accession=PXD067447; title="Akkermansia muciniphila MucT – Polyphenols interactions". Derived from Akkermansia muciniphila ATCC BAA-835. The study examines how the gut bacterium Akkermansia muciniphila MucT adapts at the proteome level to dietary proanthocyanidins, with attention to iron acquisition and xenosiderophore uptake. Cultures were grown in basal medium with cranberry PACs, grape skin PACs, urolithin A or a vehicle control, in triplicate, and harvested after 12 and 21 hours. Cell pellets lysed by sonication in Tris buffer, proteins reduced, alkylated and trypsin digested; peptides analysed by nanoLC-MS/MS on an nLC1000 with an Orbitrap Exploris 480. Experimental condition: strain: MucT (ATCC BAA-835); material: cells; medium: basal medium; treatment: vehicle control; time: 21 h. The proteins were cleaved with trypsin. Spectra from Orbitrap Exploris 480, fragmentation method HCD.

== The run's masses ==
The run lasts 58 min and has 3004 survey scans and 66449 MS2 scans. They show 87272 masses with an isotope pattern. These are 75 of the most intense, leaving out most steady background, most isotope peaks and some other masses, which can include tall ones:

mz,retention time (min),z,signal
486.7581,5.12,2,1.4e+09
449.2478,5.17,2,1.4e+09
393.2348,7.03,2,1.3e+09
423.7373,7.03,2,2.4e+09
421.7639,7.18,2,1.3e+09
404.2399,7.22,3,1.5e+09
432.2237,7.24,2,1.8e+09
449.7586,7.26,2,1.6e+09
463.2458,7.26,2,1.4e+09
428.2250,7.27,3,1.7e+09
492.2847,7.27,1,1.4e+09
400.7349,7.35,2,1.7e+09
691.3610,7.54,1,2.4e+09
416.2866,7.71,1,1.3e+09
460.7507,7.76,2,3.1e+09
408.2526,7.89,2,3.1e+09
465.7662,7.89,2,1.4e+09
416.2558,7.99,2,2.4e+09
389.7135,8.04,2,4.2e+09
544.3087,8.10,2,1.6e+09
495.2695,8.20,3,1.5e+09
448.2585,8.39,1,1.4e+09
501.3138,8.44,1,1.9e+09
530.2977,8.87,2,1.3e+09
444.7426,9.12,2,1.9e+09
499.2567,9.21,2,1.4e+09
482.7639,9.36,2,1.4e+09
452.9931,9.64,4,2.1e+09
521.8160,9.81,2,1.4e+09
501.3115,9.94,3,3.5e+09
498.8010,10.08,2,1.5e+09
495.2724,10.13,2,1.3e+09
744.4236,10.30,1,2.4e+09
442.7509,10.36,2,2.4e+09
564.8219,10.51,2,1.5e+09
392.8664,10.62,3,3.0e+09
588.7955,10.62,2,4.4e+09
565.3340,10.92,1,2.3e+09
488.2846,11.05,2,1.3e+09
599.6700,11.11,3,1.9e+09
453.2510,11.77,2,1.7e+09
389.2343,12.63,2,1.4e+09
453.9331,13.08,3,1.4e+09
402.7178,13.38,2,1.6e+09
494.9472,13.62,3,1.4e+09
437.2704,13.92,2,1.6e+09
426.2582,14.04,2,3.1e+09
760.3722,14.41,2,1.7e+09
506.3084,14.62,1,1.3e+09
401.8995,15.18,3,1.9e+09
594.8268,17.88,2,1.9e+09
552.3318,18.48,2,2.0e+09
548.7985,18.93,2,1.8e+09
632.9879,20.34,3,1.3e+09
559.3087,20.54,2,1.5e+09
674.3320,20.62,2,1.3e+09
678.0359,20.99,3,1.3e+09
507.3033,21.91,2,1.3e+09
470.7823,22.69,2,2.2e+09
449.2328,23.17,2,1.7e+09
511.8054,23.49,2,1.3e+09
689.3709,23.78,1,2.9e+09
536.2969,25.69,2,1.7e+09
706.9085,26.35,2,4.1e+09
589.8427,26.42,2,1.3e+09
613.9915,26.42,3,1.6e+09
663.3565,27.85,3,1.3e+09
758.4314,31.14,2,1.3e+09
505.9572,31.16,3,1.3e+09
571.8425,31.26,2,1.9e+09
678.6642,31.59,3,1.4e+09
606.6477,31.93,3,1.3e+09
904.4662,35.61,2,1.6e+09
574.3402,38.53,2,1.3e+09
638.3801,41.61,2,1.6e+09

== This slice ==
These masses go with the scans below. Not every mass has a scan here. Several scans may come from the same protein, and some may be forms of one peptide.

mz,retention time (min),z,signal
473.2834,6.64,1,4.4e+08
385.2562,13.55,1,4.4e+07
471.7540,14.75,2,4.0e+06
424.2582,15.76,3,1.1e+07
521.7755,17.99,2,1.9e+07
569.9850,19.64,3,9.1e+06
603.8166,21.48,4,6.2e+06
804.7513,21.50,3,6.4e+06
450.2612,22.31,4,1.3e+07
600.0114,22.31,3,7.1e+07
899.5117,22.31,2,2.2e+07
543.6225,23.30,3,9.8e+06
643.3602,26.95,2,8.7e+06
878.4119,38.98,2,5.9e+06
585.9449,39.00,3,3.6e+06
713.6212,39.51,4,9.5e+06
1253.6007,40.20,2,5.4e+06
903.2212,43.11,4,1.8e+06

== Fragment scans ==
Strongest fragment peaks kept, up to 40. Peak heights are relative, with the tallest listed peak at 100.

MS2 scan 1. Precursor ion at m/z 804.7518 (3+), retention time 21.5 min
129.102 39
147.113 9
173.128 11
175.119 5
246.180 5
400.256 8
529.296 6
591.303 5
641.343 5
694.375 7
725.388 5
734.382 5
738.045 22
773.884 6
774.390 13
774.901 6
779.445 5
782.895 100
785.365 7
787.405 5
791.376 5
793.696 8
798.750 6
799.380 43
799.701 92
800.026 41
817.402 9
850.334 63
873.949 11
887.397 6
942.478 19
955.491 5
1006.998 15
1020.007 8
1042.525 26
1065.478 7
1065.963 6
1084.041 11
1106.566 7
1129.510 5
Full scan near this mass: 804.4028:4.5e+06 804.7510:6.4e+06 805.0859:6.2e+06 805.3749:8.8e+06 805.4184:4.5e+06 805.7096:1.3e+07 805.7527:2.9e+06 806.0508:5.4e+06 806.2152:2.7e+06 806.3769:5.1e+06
Best match: SLKAEHLMDRPVVAMSSGEQVK
Assignment confidence: 99%
From: ABC transporter related (Amuc_1179, B2URB9)
Fragment ions:
y1-18: 129.102
y19(2+): 1042.525
y20(3+): 738.045
y17(2+): 942.478
y18(2+): 1006.998
a2: 173.128
y16(2+): 873.949
b20(2+): 1084.041
y15(2+): 817.402
y1: 147.113
b19(2+): 1020.007
b4: 400.256
y13(2+): 694.375
y20(2+): 1106.566
precursor-18(3+): 798.750
b5: 529.296
b18(2+): 955.491
y2: 246.180
y7: 734.382
b7: 779.445
b10(2+): 591.303

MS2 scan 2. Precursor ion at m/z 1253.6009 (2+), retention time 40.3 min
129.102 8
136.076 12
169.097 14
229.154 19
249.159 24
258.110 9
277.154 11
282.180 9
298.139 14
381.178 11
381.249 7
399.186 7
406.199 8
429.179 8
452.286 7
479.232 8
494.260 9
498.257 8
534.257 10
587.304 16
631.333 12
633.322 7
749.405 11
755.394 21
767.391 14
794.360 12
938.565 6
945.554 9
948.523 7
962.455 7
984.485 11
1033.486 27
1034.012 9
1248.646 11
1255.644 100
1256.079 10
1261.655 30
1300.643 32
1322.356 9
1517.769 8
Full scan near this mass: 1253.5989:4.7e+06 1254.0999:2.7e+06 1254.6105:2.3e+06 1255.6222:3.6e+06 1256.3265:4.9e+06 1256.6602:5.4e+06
Best match: unassigned

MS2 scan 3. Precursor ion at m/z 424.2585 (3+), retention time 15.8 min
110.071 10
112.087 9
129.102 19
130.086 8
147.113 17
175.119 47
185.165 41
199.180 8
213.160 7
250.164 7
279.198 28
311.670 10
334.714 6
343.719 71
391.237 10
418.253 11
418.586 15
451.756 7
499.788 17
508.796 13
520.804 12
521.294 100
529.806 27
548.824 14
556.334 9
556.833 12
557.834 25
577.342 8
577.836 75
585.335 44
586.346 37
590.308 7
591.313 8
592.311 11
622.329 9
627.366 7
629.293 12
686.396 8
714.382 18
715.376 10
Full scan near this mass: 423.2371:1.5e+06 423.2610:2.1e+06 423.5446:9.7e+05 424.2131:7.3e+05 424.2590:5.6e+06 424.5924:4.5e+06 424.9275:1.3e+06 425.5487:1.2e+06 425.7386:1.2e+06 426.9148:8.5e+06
Best match: VITRDELLRR
Assignment confidence: 99%
From: Two component transcriptional regulator, winged helix family (Amuc_1728, B2UMJ0)
Fragment ions:
y8-17(2+): 521.294
y9-17(2+): 577.836
y5(2+): 343.719
y1: 175.119
b5: 585.335
a2: 185.165
y9(2+): 586.346
y4(2+): 279.198
y8(2+): 529.806
b6: 714.382
precursor-17(3+): 418.586
b9(2+): 548.824
y8-18(2+): 520.804
precursor-18(3+): 418.253
y9(3+): 391.237
immonium R-17: 112.087
y9-18(2+): 577.342
b2: 213.160
y5-18(2+): 334.714

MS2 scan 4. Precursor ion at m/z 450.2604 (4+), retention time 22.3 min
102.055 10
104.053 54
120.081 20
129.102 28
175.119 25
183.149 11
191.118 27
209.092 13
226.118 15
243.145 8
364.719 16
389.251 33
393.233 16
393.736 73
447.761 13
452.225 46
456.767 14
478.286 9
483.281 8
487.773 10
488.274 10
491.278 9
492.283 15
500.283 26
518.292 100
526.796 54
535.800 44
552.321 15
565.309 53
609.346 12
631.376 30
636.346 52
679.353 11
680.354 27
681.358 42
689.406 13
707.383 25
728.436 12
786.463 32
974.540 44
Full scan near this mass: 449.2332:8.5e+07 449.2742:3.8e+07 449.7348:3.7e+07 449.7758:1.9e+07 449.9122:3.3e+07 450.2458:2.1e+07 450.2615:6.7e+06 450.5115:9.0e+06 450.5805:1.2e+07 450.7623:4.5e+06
Best match: LRDKLGAASASPLETLR
Assignment confidence: 90%
From: Two component transcriptional regulator, winged helix family (Amuc_1728, B2UMJ0)
Fragment ions:
y4: 518.292
b11-18(2+): 526.796
b11(2+): 535.800
y3: 389.251
y5: 631.376
y4-18: 500.283
y1: 175.119
y6(2+): 364.719
b10(2+): 492.283
b9(2+): 456.767
b9-18(2+): 447.761
y6: 728.436
immonium E: 102.055
b10-18(2+): 483.281
Probable co-eluting peptide: MNKPGLAALNYR [z=3] - y3 452.225, y4 565.309, y5 636.346, y6 707.383, y9 974.540

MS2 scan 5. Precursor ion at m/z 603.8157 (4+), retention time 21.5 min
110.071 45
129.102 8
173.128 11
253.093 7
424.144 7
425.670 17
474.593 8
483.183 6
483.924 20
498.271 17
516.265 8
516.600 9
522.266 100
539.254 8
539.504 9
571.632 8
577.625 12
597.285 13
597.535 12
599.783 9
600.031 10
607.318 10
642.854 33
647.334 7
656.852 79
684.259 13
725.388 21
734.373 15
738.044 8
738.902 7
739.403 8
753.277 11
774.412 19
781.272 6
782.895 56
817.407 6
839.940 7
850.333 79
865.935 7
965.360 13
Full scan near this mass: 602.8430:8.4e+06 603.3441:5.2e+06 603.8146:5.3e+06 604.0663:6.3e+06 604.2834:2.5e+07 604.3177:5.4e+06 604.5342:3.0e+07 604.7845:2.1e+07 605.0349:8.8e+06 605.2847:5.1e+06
The same neutral mass as scan 1, in a different charge state and at about the same time. Recurring here: scan 1's y7, y15(2+) and y20(3+).
Best match: SLKAEHLMDRPVVAMSSGEQVK
Assignment confidence: 90%
From: ABC transporter related (Amuc_1179, B2URB9)
Fragment ions:
immonium H: 110.071
y7: 734.373
a2: 173.128
y12-18(2+): 607.318
y20(3+): 738.044
b13(2+)+i: 739.403
y1-18: 129.102
y6: 647.334
b15(2+): 839.940
b13(2+): 738.902
y15(2+): 817.407

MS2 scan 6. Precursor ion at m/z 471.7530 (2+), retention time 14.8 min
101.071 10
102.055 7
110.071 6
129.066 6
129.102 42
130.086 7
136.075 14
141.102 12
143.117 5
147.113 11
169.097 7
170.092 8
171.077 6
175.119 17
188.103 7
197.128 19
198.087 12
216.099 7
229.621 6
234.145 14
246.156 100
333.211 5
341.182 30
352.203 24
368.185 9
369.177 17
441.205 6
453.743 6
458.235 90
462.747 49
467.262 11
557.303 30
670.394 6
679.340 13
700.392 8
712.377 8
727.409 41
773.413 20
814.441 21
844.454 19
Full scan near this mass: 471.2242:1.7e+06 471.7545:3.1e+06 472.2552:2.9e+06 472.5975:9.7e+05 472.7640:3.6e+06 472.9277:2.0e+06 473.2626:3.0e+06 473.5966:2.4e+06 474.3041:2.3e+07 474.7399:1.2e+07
Best match: QSGLVPDAR
Assignment confidence: 99%
From: TsaA-like domain-containing protein (Amuc_0110, B2ULR1)
Fragment ions:
y2: 246.156
y4: 458.235
precursor-18(2+): 462.747
y7: 727.409
y5: 557.303
y8: 814.441
internal VP: 197.128
b4-17: 369.177
y1: 175.119
b7-18: 679.340
b2-18: 198.087
b5-18: 467.262
a1: 101.071
b2: 216.099
a2: 188.103
y4-17: 441.205
y4(2+): 229.621
y6: 670.394

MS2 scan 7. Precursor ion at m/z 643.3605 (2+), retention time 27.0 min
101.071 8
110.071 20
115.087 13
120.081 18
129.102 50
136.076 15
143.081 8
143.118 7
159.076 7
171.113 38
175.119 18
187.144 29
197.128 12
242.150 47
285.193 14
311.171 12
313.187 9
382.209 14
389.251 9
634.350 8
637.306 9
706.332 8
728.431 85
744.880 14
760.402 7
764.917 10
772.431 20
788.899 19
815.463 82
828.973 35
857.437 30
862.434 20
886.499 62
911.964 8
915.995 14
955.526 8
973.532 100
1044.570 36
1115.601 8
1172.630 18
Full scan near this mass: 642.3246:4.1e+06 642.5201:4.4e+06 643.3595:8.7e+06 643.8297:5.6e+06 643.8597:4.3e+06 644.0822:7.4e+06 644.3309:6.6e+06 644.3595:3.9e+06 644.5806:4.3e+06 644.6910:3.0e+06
Compared with scan 4, the neutral mass is about 512.31 Da lighter. The peaks in common include that scan's y1, y3 and y6.
Best match: LGAASASPLETLR
Assignment confidence: 99%
From: Two component transcriptional regulator, winged helix family (Amuc_1728, B2UMJ0)
Fragment ions:
y9: 973.532
y6: 728.431
y7: 815.463
y8: 886.499
b3: 242.150
b2: 171.113
y10: 1044.570
y1: 175.119
y12: 1172.630
b5-18: 382.209
a4: 285.193
internal AA-28: 115.087
b4: 313.187
y3: 389.251
precursor-18(2+): 634.350
y9-18: 955.526
internal AA: 143.081
y11: 1115.601
a2: 143.118
internal AS: 159.076

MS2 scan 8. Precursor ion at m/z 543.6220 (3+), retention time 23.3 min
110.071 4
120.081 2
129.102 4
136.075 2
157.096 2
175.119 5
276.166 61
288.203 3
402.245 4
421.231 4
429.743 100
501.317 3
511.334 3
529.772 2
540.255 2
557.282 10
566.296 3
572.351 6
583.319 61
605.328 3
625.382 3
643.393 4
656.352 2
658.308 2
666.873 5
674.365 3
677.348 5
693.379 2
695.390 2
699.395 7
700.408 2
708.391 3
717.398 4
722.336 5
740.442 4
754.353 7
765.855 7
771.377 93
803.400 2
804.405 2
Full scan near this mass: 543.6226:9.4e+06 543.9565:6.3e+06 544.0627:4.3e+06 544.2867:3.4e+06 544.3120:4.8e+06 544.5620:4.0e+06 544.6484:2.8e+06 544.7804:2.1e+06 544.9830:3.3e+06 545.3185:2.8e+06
Best match: RVWDVDPRLTDTR
Assignment confidence: 99%
From: Two component transcriptional regulator, winged helix family (Amuc_1728, B2UMJ0)
Fragment ions:
y7(2+): 429.743
b6: 771.377
internal PRLTD: 583.319
y2: 276.166
b4: 557.282
b6-17: 754.353
y1: 175.119
b11(2+): 677.348
y7-17(2+): 421.231
y5: 605.328
b5: 656.352
b4-17: 540.255
b2-17(2+): 120.081

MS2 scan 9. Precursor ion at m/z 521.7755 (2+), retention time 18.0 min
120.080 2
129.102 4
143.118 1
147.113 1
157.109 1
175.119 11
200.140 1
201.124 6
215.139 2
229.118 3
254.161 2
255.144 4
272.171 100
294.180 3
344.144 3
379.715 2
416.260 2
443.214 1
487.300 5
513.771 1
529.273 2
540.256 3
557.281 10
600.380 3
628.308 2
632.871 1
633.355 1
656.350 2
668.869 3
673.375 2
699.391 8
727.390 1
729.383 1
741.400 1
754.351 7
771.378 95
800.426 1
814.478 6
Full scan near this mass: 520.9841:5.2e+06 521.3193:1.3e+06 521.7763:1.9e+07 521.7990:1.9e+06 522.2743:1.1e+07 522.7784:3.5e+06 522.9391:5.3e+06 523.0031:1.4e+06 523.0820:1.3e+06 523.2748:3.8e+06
Compared with scan 8, the neutral mass is about 586.31 Da lighter. Shared peaks include scan 8's b4, b5, b6 and y1.
Best match: RVWDVDPR
Assignment confidence: 99%
From: Two component transcriptional regulator, winged helix family (Amuc_1728, B2UMJ0)
Fragment ions:
y2: 272.171
b6: 771.378
y1: 175.119
b4: 557.281
b6-17: 754.351
y2-17: 255.144
b4-17: 540.256
b5: 656.350
y2-18: 254.161
y1-18: 157.109

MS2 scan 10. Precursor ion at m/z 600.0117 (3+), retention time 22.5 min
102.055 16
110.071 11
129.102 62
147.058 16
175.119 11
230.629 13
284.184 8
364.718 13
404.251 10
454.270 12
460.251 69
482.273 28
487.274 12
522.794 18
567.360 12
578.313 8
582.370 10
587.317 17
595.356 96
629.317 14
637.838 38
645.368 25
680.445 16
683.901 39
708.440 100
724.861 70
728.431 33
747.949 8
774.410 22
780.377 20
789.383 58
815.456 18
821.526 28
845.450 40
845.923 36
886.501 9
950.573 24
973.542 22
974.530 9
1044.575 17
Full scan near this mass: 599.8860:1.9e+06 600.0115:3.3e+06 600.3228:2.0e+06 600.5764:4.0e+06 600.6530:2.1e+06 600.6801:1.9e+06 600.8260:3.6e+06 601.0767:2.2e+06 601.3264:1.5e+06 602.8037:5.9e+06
Same neutral mass as scan 4, in a different charge state and at about the same time. The peaks in common include that scan's y1, y6 and y6(2+).
Best match: LRDKLGAASASPLETLR
Assignment confidence: 90%
From: Two component transcriptional regulator, winged helix family (Amuc_1728, B2UMJ0)
Fragment ions:
y6: 728.431
y9: 973.542
y10(2+): 522.794
y7: 815.456
y10: 1044.575
immonium E: 102.055
y6(2+): 364.718
y9(2+): 487.274
y1: 175.119
b8-18(2+): 404.251
y8: 886.501
y12-17(2+): 578.313

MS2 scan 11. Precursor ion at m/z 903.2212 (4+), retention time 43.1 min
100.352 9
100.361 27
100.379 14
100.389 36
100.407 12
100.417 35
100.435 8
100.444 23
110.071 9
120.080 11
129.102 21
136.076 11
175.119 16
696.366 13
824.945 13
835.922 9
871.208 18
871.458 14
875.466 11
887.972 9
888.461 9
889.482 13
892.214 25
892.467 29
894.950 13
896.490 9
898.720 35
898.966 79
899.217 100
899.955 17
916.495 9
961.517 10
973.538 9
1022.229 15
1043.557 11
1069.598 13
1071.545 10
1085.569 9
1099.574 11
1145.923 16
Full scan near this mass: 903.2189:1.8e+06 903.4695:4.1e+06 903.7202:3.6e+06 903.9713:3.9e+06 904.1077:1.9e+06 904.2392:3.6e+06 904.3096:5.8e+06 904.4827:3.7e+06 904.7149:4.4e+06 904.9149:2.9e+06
Best match: ETSLTAREFEFLTYMATHPNRVITRDELLR
Assignment confidence: 55%
Runners-up: other (confidence 45%)
From: Two component transcriptional regulator, winged helix family (Amuc_1728, B2UMJ0), if the peptide is right
Fragment ions:
precursor-17(4+)+i: 899.217
precursor-17(4+): 898.966
precursor-18(4+): 898.720
b29(3+): 1145.923
y1: 175.119
immonium F: 120.080
immonium Y: 136.076
y16(2+): 961.517
immonium H: 110.071
b14-18(2+): 835.922

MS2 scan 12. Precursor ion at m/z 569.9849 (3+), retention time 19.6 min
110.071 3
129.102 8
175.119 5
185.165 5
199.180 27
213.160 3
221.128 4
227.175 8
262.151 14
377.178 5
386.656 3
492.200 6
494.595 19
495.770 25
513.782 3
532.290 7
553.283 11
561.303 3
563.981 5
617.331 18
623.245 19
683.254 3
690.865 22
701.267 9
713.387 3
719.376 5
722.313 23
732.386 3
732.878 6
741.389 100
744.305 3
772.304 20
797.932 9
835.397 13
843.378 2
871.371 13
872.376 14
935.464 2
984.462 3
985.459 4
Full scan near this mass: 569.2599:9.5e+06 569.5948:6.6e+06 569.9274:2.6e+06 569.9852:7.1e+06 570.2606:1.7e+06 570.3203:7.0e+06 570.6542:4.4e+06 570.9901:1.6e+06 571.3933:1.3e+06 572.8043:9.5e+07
Best match: LITFKDGRETSLTAR
Assignment confidence: 99%
From: Two component transcriptional regulator, winged helix family (Amuc_1728, B2UMJ0)
Fragment ions:
y13(2+): 741.389
a2: 199.180
y9(2+): 495.770
y12(2+): 690.865
y13(3+): 494.595
y11(2+): 617.331
y10(2+): 553.283
y14(2+): 797.932
b2: 227.175
y14(3+): 532.290
y13-17(2+): 732.878
precursor-18(3+): 563.981
y1: 175.119
y13-18(2+): 732.386
Probable co-eluting peptide: HGSMSGSGAVIVMDDSR [z=3] - y2 262.151, y3 377.178, y5 623.245, b8 701.267, y6 722.313, b9 772.304, y7 835.397, b10 871.371, b11 984.462

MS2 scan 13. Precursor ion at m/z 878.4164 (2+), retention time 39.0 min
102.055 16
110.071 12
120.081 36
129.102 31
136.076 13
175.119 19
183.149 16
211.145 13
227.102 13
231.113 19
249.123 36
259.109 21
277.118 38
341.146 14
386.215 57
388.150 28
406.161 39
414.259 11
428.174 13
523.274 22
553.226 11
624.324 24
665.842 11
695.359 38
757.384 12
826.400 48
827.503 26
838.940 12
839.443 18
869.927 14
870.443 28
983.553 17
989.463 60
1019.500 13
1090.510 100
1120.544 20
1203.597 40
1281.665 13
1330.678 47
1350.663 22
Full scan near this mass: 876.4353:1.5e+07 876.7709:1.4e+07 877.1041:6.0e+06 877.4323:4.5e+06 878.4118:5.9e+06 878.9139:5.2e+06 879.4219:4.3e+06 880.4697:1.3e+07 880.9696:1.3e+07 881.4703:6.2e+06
Best match: EFEFLTYMATHPNR
Assignment confidence: 99%
From: Two component transcriptional regulator, winged helix family (Amuc_1728, B2UMJ0)
Fragment ions:
y9: 1090.510
y8: 989.463
y3: 386.215
y7: 826.400
y10: 1203.597
b3: 406.161
b2: 277.118
y6: 695.359
a2: 249.123
immonium F: 120.081
b3-18: 388.150
y5: 624.324
y11: 1350.663
y4: 523.274
b2-18: 259.109
y1: 175.119
a1: 102.055
immonium Y: 136.076
immonium H: 110.071
b4: 553.226

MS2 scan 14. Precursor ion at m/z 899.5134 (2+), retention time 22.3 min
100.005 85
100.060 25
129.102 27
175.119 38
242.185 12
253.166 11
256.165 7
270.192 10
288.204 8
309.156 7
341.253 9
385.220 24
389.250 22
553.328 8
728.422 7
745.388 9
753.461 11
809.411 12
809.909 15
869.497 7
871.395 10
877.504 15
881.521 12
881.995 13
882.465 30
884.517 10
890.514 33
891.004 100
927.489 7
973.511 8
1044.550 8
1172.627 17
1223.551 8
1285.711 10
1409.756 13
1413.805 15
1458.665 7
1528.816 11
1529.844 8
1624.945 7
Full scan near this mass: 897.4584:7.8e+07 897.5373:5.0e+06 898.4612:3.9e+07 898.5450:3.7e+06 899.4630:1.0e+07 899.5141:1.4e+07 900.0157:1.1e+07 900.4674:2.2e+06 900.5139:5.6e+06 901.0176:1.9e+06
Same neutral mass as scan 4, in a different charge state and at about the same time. The peaks in common include scan 4's y1, y3 and y6.
Best match: LRDKLGAASASPLETLR
Assignment confidence: 99%
From: Two component transcriptional regulator, winged helix family (Amuc_1728, B2UMJ0)
Fragment ions:
precursor-17(2+): 891.004
y1: 175.119
precursor-18(2+): 890.514
b3: 385.220
y3: 389.250
y12: 1172.627
y14: 1413.805
b14: 1409.756
internal KL: 242.185
b2-17: 253.166
y15: 1528.816
b2: 270.192
y13: 1285.711
y2: 288.204
y6: 728.422

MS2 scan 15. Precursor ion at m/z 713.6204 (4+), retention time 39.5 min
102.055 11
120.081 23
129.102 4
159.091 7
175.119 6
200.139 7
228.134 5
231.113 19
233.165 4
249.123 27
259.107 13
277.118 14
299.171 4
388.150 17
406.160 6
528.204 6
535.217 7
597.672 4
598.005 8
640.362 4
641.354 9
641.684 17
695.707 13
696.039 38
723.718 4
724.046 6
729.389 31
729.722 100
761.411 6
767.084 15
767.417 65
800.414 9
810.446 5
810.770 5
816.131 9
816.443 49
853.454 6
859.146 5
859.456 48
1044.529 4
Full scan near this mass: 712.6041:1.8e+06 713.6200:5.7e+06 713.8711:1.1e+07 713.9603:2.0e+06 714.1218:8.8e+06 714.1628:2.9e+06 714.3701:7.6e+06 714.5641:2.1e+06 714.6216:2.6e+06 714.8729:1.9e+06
Against scan 13, this peptide measures about 1095.63 Da heavier. The peaks in common include scan 13's b2, b3 and y1.
Best match: EFEFLTYMATHPNRVITRDELLR
Assignment confidence: 90%
From: Two component transcriptional regulator, winged helix family (Amuc_1728, B2UMJ0)
Fragment ions:
y18(3+): 729.389
a2: 249.123
immonium F: 120.081
y16(3+)+i: 641.684
b3-18: 388.150
y19(3+): 767.084
b2: 277.118
b2-18: 259.107
y17(3+): 695.707
a1: 102.055
y16(3+): 641.354
y15(3+)+i: 598.005
b4-18: 535.217
y1: 175.119
b3: 406.160
y15(3+): 597.672

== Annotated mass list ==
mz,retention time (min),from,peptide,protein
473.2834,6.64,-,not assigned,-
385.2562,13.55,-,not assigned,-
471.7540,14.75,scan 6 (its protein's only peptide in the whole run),QSGLVPDAR,TsaA-like domain-containing protein (B2ULR1) (rests on one peptide)
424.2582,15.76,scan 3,VITRDELLRR,"Two component transcriptional regulator, winged helix family (B2UMJ0)"
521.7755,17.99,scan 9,RVWDVDPR,"Two component transcriptional regulator, winged helix family (B2UMJ0)"
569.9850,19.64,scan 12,LITFKDGRETSLTAR,"Two component transcriptional regulator, winged helix family (B2UMJ0)"
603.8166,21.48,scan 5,SLKAEHLMDRPVVAMSSGEQVK,ABC transporter related (B2URB9)
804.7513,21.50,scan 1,SLKAEHLMDRPVVAMSSGEQVK,ABC transporter related (B2URB9)
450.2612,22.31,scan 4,LRDKLGAASASPLETLR,"Two component transcriptional regulator, winged helix family (B2UMJ0)"
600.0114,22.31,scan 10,LRDKLGAASASPLETLR,"Two component transcriptional regulator, winged helix family (B2UMJ0)"
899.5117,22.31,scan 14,LRDKLGAASASPLETLR,"Two component transcriptional regulator, winged helix family (B2UMJ0)"
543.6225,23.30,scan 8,RVWDVDPRLTDTR,"Two component transcriptional regulator, winged helix family (B2UMJ0)"
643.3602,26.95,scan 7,LGAASASPLETLR,"Two component transcriptional regulator, winged helix family (B2UMJ0)"
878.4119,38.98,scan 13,EFEFLTYMATHPNR,"Two component transcriptional regulator, winged helix family (B2UMJ0)"
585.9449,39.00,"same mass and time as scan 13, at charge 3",EFEFLTYMATHPNR,"Two component transcriptional regulator, winged helix family (B2UMJ0)"
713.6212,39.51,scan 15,EFEFLTYMATHPNRVITRDELLR,"Two component transcriptional regulator, winged helix family (B2UMJ0)"
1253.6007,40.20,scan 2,not assigned,-
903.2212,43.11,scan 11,ETSLTAREFEFLTYMATHPNRVITRDELLR (uncertain),"Two component transcriptional regulator, winged helix family (B2UMJ0), if the peptide is right"

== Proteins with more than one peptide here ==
- Scans 3, 4, 7, 8, 9, 10, 12, 13, 14 and 15: 8 peptides of Two component transcriptional regulator, winged helix family (Amuc_1728, B2UMJ0). These scans cover residues 147-197 and 206-222 of its 234 residues. Scan 11 may belong here too.